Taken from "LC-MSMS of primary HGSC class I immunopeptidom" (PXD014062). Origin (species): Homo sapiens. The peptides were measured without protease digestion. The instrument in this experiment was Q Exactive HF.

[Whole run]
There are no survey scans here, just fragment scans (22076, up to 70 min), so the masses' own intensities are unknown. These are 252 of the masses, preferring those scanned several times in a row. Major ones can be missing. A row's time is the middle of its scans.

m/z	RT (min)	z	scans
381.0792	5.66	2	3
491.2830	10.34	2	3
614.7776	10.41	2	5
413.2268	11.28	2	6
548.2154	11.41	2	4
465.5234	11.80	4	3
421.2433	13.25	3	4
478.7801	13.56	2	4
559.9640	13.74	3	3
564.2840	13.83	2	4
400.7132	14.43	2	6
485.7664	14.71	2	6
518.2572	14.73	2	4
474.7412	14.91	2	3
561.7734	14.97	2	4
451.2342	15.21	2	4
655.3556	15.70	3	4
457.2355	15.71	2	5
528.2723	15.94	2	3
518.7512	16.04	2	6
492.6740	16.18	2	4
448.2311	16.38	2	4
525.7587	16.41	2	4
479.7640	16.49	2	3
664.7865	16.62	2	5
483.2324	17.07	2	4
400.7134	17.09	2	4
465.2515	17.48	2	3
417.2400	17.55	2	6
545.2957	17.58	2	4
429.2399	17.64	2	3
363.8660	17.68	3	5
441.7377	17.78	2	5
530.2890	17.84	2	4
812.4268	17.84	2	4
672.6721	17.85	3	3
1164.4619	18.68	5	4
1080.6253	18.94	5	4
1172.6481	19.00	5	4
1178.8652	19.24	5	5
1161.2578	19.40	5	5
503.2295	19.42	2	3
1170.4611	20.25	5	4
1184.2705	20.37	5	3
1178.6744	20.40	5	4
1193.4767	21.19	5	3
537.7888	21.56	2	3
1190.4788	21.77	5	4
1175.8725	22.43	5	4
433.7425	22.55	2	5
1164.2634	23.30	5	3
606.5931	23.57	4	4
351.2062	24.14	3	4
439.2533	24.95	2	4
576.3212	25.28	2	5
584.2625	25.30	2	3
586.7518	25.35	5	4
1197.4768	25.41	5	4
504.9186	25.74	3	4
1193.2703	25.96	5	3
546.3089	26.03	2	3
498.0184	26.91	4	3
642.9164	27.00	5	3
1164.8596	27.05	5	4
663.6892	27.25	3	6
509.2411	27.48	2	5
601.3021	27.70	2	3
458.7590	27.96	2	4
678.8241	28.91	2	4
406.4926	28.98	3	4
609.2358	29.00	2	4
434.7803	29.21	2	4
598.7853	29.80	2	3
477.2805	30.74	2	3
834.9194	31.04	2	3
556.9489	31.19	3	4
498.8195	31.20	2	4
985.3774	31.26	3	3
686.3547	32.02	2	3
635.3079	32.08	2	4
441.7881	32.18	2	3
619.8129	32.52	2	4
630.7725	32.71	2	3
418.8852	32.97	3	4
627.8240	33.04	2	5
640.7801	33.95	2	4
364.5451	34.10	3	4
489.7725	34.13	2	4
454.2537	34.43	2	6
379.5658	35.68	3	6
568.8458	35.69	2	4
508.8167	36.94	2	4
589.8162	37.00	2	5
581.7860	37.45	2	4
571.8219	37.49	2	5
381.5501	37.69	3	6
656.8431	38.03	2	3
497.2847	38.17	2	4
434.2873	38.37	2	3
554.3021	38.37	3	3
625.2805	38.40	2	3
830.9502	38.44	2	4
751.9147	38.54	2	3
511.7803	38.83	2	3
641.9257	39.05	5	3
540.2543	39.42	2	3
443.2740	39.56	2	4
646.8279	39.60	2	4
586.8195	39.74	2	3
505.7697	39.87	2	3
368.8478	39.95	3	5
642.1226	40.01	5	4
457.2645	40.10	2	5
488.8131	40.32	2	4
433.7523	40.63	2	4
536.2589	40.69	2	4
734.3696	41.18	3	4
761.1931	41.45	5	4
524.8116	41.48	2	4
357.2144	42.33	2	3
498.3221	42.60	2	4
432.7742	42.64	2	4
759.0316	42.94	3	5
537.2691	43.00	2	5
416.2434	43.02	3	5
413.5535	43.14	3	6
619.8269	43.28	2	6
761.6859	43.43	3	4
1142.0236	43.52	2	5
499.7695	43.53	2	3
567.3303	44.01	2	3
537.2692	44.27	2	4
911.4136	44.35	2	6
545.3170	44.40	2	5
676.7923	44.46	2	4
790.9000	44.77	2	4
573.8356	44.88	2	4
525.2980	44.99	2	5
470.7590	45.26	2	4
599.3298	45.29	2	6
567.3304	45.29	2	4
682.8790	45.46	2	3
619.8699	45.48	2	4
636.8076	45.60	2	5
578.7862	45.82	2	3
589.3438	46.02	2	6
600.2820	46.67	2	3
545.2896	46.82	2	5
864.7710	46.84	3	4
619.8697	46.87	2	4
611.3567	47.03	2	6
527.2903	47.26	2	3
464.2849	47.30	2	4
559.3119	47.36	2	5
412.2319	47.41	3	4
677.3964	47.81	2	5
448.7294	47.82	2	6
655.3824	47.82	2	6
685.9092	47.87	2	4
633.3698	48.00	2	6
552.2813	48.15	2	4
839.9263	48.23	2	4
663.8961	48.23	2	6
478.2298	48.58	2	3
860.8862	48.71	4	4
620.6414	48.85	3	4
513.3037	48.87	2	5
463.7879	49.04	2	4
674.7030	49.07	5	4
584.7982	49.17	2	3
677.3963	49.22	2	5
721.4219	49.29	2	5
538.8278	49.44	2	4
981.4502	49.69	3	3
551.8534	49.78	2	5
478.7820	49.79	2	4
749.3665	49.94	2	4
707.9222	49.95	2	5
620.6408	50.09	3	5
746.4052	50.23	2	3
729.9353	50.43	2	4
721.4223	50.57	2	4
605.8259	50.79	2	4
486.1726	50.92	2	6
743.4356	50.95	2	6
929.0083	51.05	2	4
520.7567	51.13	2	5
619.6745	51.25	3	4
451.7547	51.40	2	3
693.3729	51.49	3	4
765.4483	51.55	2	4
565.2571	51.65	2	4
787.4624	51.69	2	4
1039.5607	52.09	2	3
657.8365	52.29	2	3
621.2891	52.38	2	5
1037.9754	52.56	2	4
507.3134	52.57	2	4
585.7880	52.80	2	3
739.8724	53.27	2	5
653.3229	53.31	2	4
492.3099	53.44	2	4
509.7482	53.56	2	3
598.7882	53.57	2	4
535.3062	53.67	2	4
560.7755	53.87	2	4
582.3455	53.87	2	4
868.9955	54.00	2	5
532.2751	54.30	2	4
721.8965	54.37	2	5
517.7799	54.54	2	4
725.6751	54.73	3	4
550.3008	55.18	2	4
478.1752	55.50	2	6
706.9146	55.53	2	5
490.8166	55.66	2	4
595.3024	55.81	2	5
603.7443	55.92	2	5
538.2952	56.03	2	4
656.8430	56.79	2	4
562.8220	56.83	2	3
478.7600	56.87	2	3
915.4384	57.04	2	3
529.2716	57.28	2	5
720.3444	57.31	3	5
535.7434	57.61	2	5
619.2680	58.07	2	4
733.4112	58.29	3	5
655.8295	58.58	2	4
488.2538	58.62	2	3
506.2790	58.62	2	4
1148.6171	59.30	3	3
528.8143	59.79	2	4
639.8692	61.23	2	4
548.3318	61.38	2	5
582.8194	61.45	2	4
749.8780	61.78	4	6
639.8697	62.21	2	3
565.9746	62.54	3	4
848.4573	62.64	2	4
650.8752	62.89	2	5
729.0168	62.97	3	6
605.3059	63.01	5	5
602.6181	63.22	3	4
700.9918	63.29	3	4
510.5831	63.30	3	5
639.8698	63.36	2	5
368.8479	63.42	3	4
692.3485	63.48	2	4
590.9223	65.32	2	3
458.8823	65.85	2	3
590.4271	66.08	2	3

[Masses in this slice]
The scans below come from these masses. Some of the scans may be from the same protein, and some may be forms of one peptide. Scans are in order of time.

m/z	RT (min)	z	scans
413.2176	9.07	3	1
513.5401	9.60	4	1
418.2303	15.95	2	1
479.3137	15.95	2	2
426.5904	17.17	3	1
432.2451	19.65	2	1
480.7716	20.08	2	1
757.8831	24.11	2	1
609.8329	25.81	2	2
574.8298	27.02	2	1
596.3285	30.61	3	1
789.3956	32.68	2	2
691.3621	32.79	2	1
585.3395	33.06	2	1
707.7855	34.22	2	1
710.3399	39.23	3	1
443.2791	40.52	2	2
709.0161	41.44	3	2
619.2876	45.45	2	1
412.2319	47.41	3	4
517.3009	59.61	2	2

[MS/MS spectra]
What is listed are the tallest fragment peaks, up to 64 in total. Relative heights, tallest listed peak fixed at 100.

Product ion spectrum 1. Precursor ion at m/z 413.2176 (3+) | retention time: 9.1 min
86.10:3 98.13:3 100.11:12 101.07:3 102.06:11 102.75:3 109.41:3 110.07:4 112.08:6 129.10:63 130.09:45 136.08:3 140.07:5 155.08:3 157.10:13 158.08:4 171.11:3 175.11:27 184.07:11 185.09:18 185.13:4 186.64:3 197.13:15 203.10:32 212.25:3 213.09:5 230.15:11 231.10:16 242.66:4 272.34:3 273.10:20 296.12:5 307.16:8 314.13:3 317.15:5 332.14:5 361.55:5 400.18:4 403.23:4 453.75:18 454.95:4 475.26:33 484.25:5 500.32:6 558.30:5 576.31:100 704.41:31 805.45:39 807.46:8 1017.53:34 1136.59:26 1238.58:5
First choice: TTETTKTARATG, almost certain
What each peak is:
- 102.06: imm E
- 175.11: a2
- 185.09: b2-18
- 203.10: b2
- 213.09: int. TE-18
- 230.15: int. TK
- 231.10: int. TE
- 314.13: b3-18
- 332.14: b3
- 403.23: y8^2+
- 453.75: y9^2+
- 475.26: y5
- 558.30: y6-18
- 576.31: y6
- 704.41: y7
- 805.45: y8
- 1017.53: y10-18
- 1136.59: y11

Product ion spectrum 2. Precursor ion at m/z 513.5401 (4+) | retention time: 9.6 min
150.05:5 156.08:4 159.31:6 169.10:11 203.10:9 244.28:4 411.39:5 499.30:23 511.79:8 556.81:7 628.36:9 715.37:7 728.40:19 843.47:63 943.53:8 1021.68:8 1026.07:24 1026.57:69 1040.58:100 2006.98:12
First choice: TEERKAKPAPSKTQARPVG, highly likely
What each peak is:
- 169.10: int. PA
- 203.10: a2
- 499.30: y5
- 511.79: y10-18^2+
- 715.37: b6
- 728.40: y7
- 843.47: b7
- 943.53: y9
- 1026.07: precursor^2+
- 1040.58: y10

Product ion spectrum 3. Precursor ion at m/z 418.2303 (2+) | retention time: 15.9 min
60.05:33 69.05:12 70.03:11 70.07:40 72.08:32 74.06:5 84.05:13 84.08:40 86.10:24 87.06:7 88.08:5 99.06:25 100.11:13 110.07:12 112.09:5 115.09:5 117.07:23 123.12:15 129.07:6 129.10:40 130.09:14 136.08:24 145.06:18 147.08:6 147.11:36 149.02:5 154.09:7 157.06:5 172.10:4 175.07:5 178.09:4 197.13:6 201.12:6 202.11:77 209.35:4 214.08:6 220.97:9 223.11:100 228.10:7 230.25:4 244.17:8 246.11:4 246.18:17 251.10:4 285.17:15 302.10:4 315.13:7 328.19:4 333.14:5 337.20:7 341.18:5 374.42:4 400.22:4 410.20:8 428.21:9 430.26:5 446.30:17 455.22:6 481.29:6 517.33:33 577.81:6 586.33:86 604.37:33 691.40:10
First choice: GSSSASIVK, almost certain
What each peak is:
- 60.05: imm S
- 72.08: imm V
- 84.08: imm K-17
- 86.10: imm L/I
- 117.07: a2
- 129.10: y1-18
- 130.09: y1-17
- 145.06: b2
- 147.11: y1
- 214.08: b3-18
- 228.10: int. SSA-18
- 246.11: int. SSA
- 246.18: y2
- 333.14: int. SSSA
- 337.20: y7-18^2+
- 446.30: y4
- 517.33: y5
- 604.37: y6
- 691.40: y7

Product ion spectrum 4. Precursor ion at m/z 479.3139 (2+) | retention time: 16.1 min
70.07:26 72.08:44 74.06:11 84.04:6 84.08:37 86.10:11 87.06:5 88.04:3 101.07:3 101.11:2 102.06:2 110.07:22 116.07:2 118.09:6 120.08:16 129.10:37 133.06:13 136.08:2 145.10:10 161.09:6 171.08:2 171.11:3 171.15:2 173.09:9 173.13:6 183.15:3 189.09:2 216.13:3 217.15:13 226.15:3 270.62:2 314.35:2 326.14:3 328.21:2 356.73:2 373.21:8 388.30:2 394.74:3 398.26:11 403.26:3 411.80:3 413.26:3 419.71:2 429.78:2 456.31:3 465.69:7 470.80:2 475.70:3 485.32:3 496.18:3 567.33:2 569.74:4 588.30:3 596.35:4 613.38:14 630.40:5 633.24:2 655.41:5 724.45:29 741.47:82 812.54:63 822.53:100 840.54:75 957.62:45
First choice: KQRLSKVV, more likely than not
What each peak is:
- 72.08: imm V
- 84.04: imm Q-17
- 84.08: imm K-17
- 86.10: imm L/I
- 101.07: imm Q
- 101.11: a1
- 118.09: y1
- 216.13: int. SK
- 217.15: y2
- 413.26: b3
- 470.80: precursor-17^2+
- 485.32: int. RLSK
- 596.35: b5-17
- 613.38: b5
- 724.45: b6-17
- 741.47: b6
- 812.54: a7
- 822.53: b7-18
- 840.54: b7
- 957.62: precursor

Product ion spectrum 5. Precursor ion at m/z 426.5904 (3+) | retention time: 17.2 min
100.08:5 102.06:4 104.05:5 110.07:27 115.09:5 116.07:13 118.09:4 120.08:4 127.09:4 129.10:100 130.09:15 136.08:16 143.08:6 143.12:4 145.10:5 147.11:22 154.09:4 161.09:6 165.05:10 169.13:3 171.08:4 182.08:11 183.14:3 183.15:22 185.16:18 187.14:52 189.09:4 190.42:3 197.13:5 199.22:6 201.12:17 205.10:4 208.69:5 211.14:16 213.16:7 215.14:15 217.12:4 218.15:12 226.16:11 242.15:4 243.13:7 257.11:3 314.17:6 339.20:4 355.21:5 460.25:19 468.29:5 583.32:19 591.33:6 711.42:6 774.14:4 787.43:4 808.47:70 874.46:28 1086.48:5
First choice: KVIEPKDIHAK, almost certain
What each peak is:
- 102.06: imm E
- 110.07: imm H
- 129.10: y1-18
- 130.09: y1-17
- 147.11: y1
- 201.12: y2-17
- 211.14: b2-17
- 218.15: y2
- 355.21: y3
- 460.25: y8-18^2+
- 468.29: y4
- 583.32: y5
- 591.33: int. PKDIH
- 711.42: y6
- 808.47: y7

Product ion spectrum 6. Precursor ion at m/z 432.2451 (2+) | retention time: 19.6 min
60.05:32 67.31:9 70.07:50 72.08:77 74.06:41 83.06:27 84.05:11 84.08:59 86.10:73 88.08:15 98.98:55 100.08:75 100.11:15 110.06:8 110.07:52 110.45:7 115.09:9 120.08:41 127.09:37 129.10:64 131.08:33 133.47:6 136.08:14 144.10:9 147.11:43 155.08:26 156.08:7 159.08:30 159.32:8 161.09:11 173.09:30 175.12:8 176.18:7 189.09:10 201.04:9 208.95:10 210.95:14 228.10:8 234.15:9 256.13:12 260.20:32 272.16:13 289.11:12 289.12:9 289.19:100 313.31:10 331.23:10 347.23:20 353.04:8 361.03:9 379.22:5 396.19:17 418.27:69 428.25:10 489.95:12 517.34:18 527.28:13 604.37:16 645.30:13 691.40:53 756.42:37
First choice: ATSSVSALK, almost certain
What each peak is:
- 60.05: imm S
- 72.08: imm V
- 74.06: imm T
- 84.08: imm K-17
- 86.10: imm L/I
- 129.10: y1-18
- 147.11: y1
- 155.08: b2-18
- 173.09: b2
- 260.20: y2
- 272.16: int. SAL
- 331.23: y3
- 418.27: y4
- 517.34: y5
- 604.37: y6
- 691.40: y7

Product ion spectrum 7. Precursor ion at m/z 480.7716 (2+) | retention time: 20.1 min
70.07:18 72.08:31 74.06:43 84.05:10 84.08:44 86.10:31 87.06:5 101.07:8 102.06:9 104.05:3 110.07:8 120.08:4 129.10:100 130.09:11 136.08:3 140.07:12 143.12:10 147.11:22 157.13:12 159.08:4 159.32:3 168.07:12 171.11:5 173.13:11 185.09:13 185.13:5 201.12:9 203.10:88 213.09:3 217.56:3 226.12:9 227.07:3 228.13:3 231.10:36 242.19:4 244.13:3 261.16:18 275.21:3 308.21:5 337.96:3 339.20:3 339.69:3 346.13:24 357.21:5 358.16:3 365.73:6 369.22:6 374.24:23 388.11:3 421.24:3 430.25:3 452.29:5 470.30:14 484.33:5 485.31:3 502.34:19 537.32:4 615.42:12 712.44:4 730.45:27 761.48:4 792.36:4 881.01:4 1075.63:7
First choice: TEDIKLNK, almost certain
What each peak is:
- 74.06: a1
- 84.05: imm E-18
- 84.08: imm K-17
- 86.10: imm L/I
- 87.06: imm N
- 102.06: imm E
- 129.10: y1-18
- 130.09: y1-17
- 147.11: y1
- 203.10: a2
- 213.09: b2-18
- 228.13: int. LN
- 231.10: b2
- 242.19: int. IK
- 244.13: y2-17
- 261.16: y2
- 308.21: y5^2+
- 346.13: b3
- 357.21: y3-17
- 358.16: int. EDI
- 365.73: y6^2+
- 374.24: y3
- 421.24: y7-18^2+
- 430.25: y7^2+
- 470.30: int. DIKL
- 484.33: y4-18
- 485.31: y4-17
- 502.34: y4
- 615.42: y5
- 712.44: y6-18
- 730.45: y6

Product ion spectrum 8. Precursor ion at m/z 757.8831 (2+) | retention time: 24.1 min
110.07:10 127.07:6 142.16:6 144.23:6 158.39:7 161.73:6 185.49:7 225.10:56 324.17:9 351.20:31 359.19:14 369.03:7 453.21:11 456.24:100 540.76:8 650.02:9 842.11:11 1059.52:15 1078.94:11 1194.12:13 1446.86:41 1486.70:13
First choice: SHVEVTPHTAPPGVS, highly likely
What each peak is:
- 110.07: imm H
- 225.10: b2
- 324.17: b3
- 351.20: int. PPGV
- 359.19: y4
- 453.21: b4
- 456.24: y5
- 1059.52: b10

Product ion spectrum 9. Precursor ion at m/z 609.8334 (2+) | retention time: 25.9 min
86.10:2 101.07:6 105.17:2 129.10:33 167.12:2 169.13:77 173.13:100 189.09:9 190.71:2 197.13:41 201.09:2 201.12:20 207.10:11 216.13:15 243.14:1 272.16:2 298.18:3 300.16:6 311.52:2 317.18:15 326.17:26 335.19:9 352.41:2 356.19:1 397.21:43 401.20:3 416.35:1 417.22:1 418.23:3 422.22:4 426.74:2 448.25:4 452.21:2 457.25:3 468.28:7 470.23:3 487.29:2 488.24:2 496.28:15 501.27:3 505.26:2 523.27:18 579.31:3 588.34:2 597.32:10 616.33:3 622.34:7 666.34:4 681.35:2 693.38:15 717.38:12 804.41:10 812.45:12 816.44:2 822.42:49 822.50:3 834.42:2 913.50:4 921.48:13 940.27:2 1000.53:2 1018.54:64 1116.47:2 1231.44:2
First choice: TVPVEAVTSKTS, almost certain
What each peak is:
- 169.13: int. VP-28
- 173.13: a2
- 189.09: y2-18
- 197.13: int. VP
- 201.09: int. EA
- 201.12: b2
- 207.10: y2
- 216.13: int. SK
- 272.16: int. AVT
- 298.18: b3
- 300.16: int. VEA
- 317.18: y3-18
- 326.17: int. PVE
- 335.19: y3
- 397.21: int. PVEA
- 401.20: int. EAVT
- 418.23: int. TSKT
- 422.22: y4
- 496.28: int. PVEAV
- 505.26: y5-18
- 523.27: y5
- 579.31: b6-18
- 597.32: b6
- 622.34: y6
- 693.38: y7
- 804.41: y8-18
- 822.42: y8
- 921.48: y9
- 1000.53: y10-18
- 1018.54: y10

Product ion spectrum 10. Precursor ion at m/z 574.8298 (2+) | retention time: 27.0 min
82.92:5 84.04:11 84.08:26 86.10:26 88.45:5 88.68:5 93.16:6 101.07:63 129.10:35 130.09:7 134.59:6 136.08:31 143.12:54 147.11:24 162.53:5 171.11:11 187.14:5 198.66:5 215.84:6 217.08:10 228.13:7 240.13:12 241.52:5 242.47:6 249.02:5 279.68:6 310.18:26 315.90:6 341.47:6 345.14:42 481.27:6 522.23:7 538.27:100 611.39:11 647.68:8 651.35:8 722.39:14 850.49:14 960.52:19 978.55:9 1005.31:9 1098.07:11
First choice: AVQKAIPMYK, almost certain
What each peak is:
- 84.04: imm Q-17
- 84.08: imm K-17
- 86.10: imm L/I
- 101.07: imm Q
- 129.10: y1-18
- 130.09: y1-17
- 136.08: imm Y
- 143.12: a2
- 147.11: y1
- 171.11: b2
- 228.13: int. VQ
- 310.18: y2
- 481.27: y8-17^2+
- 538.27: y4
- 611.39: b6
- 651.35: y5
- 722.39: y6
- 850.49: y7
- 978.55: y8

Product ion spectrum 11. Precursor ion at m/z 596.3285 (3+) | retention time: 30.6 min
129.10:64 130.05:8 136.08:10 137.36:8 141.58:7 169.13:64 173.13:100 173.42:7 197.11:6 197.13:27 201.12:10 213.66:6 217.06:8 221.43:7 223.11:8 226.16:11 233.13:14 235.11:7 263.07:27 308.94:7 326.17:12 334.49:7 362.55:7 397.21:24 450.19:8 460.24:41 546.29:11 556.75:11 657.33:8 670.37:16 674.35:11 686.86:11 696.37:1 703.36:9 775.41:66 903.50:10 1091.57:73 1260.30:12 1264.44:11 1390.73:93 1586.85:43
Against scan 9, the neutral mass is about 568.31 Da heavier. The peaks in common include that scan's b2. Moved by the same mass: scan 9's y2 to 775.41 (y7 here), y3 to 903.50 (y8 here), y5 to 1091.57 (y10 here), y8 to 1390.73 (y13 here), y10 to 1586.85 (y15 here).
First choice: TVPVEAVTSKTSNIRAN, highly likely
What each peak is:
- 169.13: int. VP-28
- 173.13: a2
- 197.13: int. VP
- 201.12: b2
- 326.17: int. PVE
- 397.21: int. PVEA
- 546.29: y10^2+
- 657.33: y6-17
- 674.35: y6
- 686.86: y13-18^2+
- 775.41: y7
- 903.50: y8
- 1091.57: y10
- 1390.73: y13
- 1586.85: y15

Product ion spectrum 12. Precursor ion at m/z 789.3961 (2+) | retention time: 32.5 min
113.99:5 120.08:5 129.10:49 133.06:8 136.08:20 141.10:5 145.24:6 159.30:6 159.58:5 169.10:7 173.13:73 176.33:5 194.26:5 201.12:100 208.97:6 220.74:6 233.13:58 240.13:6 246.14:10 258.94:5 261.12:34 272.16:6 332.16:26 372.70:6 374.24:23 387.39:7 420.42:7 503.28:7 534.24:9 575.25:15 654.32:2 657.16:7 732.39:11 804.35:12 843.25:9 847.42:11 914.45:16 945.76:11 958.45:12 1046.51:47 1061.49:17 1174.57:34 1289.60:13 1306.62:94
First choice: SLAPYAQDTQEKLN, almost certain
What each peak is:
- 133.06: y1
- 136.08: imm Y
- 141.10: int. AP-28
- 169.10: int. AP
- 173.13: a2
- 201.12: b2
- 233.13: int. PY-28
- 246.14: y2
- 261.12: int. PY
- 272.16: b3
- 332.16: int. APY
- 374.24: y3
- 503.28: y4
- 575.25: int. PYAQD
- 732.39: y6
- 847.42: y7
- 958.45: y8-17
- 1046.51: y9
- 1289.60: y11-17
- 1306.62: y11

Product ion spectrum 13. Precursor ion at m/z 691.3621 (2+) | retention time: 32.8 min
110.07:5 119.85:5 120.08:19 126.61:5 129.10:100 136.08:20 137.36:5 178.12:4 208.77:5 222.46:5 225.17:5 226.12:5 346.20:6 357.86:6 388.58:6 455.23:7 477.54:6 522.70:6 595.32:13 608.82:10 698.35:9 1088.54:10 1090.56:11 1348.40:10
First choice: KYYDKKYQVF, highly likely
What each peak is:
- 120.08: imm F
- 136.08: imm Y
- 455.23: b3
- 608.82: b9^2+
- 698.35: b5
- 1090.56: y8

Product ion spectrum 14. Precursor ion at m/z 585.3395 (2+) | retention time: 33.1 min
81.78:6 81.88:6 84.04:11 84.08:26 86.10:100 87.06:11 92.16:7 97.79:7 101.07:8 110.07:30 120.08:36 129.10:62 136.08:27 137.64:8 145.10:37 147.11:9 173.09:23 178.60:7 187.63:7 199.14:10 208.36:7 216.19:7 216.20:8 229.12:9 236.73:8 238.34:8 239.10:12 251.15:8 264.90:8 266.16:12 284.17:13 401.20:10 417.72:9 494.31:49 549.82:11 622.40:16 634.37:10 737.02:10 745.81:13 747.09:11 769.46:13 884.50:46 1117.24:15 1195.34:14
First choice: ATLDFKPLHK, almost certain
What each peak is:
- 84.08: imm K-17
- 86.10: imm L/I
- 110.07: imm H
- 120.08: imm F
- 129.10: y1-18
- 145.10: a2
- 147.11: y1
- 173.09: b2
- 229.12: int. LD
- 266.16: y2-18
- 284.17: y2
- 401.20: b4
- 494.31: y4
- 549.82: y9^2+
- 622.40: y5
- 769.46: y6
- 884.50: y7

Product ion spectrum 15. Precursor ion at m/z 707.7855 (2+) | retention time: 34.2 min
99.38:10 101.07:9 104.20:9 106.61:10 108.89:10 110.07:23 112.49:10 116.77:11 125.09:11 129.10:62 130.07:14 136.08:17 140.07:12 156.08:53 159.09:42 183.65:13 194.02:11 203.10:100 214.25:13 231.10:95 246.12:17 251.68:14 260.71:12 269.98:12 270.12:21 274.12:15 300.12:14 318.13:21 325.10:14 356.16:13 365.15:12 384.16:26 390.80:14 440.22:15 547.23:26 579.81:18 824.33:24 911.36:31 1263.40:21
First choice: TESWSNYYNNH, almost certain
What each peak is:
- 110.07: imm H
- 136.08: imm Y
- 156.08: y1
- 159.09: imm W
- 203.10: a2
- 231.10: b2
- 246.12: int. SW-28
- 270.12: y2
- 274.12: int. SW
- 300.12: b3-18
- 318.13: b3
- 365.15: int. SNY
- 384.16: y3
- 547.23: y4
- 824.33: y6
- 911.36: y7

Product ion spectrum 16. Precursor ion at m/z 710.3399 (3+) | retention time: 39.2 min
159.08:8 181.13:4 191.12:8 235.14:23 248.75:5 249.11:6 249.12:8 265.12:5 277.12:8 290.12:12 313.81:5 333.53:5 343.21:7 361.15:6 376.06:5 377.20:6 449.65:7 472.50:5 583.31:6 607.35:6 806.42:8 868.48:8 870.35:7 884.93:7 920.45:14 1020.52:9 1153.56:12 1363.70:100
First choice: TGMAFEEPIDEKKFEKTE, highly likely
What each peak is:
- 159.08: b2
- 249.11: y2
- 249.12: int. FE-28
- 277.12: int. FE
- 290.12: b3
- 361.15: b4
- 377.20: y3
- 583.31: int. PIDEK
- 884.93: y14^2+
- 920.45: y15^2+
- 1153.56: y9
- 1363.70: y11

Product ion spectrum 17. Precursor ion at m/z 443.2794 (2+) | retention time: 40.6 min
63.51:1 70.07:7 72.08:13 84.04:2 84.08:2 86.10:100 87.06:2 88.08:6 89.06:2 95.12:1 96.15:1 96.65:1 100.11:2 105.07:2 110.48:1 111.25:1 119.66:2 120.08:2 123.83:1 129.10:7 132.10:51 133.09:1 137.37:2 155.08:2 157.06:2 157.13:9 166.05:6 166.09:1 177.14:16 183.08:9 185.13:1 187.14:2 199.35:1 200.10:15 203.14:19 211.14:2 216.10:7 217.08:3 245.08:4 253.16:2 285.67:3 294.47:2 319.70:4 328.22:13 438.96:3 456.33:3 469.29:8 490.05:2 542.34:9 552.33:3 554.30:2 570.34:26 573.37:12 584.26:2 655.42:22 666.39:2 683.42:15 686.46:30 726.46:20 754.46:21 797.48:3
First choice: AQIRTIAI, almost certain
What each peak is:
- 84.04: imm Q-17
- 86.10: imm L/I
- 132.10: y1
- 183.08: b2-17
- 185.13: y2-18
- 200.10: b2
- 203.14: y2
- 285.67: b5^2+
- 469.29: b4
- 542.34: a5
- 552.33: b5-18
- 570.34: b5
- 573.37: y5
- 655.42: a6
- 666.39: b6-17
- 683.42: b6
- 686.46: y6
- 726.46: a7
- 754.46: b7
- 797.48: y7-17

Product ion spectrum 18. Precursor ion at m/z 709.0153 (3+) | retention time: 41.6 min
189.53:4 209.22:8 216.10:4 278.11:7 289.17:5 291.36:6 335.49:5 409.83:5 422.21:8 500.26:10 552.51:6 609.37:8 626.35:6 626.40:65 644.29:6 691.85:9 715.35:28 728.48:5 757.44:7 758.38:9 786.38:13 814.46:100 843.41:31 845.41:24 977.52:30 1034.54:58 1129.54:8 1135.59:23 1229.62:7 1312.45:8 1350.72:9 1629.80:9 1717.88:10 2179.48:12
First choice: TNRGASQAGM(+15.99)TGYGMPRQIL, almost certain
What each peak is:
- 216.10: b2
- 278.11: int. GYG
- 422.21: b9^2+
- 500.26: b5
- 609.37: y5-17
- 626.40: y5
- 715.35: b7
- 757.44: y6
- 786.38: b8
- 814.46: y7
- 843.41: b9
- 977.52: y8
- 1034.54: y9
- 1135.59: y10

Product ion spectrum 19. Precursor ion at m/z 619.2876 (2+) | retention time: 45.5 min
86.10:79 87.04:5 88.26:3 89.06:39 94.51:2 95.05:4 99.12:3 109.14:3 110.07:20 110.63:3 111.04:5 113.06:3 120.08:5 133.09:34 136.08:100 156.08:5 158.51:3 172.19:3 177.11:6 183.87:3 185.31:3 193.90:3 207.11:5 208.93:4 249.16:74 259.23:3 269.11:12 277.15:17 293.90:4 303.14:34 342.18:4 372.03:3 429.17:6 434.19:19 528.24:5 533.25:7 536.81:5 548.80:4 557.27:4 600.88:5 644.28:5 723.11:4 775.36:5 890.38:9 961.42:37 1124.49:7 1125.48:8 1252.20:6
First choice: IYADNQVMHF, almost certain
What each peak is:
- 86.10: imm L/I
- 110.07: imm H
- 120.08: imm F
- 136.08: imm Y
- 249.16: a2
- 269.11: int. MH
- 277.15: b2
- 303.14: y2
- 342.18: int. NQV
- 429.17: int. ADNQ
- 434.19: y3
- 533.25: y4
- 644.28: y5-17
- 775.36: y6
- 890.38: y7
- 961.42: y8
- 1124.49: y9

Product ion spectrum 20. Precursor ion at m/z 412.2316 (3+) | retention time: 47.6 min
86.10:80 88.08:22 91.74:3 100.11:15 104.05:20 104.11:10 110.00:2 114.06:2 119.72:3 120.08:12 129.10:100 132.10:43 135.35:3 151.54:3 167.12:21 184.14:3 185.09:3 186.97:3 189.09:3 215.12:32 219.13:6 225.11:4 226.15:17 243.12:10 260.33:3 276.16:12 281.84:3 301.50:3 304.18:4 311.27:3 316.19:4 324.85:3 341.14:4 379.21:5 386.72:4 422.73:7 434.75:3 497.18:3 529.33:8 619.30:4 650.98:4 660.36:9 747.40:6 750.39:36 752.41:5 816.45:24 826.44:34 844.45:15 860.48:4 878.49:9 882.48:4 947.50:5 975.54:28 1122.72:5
First choice: KMPKFRMPSL, almost certain
What each peak is:
- 86.10: imm L/I
- 104.05: imm M
- 120.08: imm F
- 132.10: y1
- 219.13: y2
- 243.12: b2-17
- 316.19: y3
- 529.33: int. PKFR
- 660.36: int. PKFRM
- 750.39: y6
- 860.48: y7-18
- 878.49: y7
- 975.54: y8

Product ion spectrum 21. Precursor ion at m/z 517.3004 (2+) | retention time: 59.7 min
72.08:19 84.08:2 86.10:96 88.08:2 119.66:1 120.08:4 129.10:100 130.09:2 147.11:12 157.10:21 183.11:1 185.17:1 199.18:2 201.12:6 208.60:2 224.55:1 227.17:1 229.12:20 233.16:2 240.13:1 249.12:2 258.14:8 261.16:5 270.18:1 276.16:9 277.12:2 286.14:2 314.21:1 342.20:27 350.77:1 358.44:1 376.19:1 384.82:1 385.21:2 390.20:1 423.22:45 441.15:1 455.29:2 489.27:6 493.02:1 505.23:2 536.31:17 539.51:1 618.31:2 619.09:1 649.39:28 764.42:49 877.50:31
First choice: GVIDLIFEK, almost certain
What each peak is:
- 72.08: imm V
- 84.08: imm K-17
- 86.10: imm L/I
- 120.08: imm F
- 129.10: a2
- 130.09: y1-17
- 147.11: y1
- 157.10: b2
- 199.18: int. LI-28
- 201.12: int. ID-28
- 227.17: int. LI
- 229.12: int. ID
- 233.16: int. IF-28
- 249.12: int. FE-28
- 258.14: y2-18
- 261.16: int. IF
- 270.18: b3
- 276.16: y2
- 277.12: int. FE
- 342.20: int. IDL
- 385.21: b4
- 390.20: int. IFE
- 423.22: y3
- 455.29: int. IDLI
- 489.27: int. DLIF
- 536.31: y4
- 649.39: y5
- 764.42: y6
- 877.50: y7

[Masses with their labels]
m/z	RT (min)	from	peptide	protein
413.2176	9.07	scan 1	TTETTKTARATG	DSG2
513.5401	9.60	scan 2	TEERKAKPAPSKTQARPVG	AHSA1
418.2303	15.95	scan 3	GSSSASIVK	DSG2
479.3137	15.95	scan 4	KQRLSKVV (uncertain)	ATP6V1E1, if the peptide is right
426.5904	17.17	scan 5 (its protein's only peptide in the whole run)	KVIEPKDIHAK	SELENBP1 (rests on one peptide)
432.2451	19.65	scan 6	ATSSVSALK	POLE
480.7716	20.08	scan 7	TEDIKLNK	EIF4G1
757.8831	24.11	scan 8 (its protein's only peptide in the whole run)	SHVEVTPHTAPPGVS	LRBA (rests on one peptide)
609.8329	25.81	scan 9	TVPVEAVTSKTS	CTTN
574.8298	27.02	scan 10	AVQKAIPMYK	ATP6V1E1
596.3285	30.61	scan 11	TVPVEAVTSKTSNIRAN	CTTN
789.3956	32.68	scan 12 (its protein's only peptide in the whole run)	SLAPYAQDTQEKLN	APOA4 (rests on one peptide)
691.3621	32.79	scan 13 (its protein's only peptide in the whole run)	KYYDKKYQVF	FGGY (rests on one peptide)
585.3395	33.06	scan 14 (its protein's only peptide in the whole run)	ATLDFKPLHK	UBAP1 (rests on one peptide)
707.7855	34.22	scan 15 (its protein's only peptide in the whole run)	TESWSNYYNNH	RBM27 (rests on one peptide)
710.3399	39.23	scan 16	TGMAFEEPIDEKKFEKTE	HTATSF1
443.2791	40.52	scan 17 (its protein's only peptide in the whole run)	AQIRTIAI	ACLY (rests on one peptide)
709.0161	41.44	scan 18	TNRGASQAGM(+15.99)TGYGMPRQIL	TAGLN2
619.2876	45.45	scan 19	IYADNQVMHF	POLE
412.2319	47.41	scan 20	KMPKFRMPSL	AHNAK2
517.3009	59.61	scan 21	GVIDLIFEK	EIF4G1

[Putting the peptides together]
- Scans 1 and 3: 2 peptides of Desmoglein-2 (DSG2, Q14126). These scans cover residues 698-706 and 741-752 of its 1118 residues.
- Scans 6 and 19: 2 peptides of DNA polymerase epsilon catalytic subunit A (POLE, Q07864). These scans cover residues 25-33 and 1812-1821 of its 2286 residues.
- Scans 7 and 21: 2 peptides of Eukaryotic translation initiation factor 4 gamma 1 (EIF4G1, Q04637). These scans cover residues 722-729 and 796-804 of its 1599 residues.
- Scans 9 and 11: 2 peptides of Src substrate cortactin (CTTN, Q14247). These scans cover residues 337-353 of its 550 residues.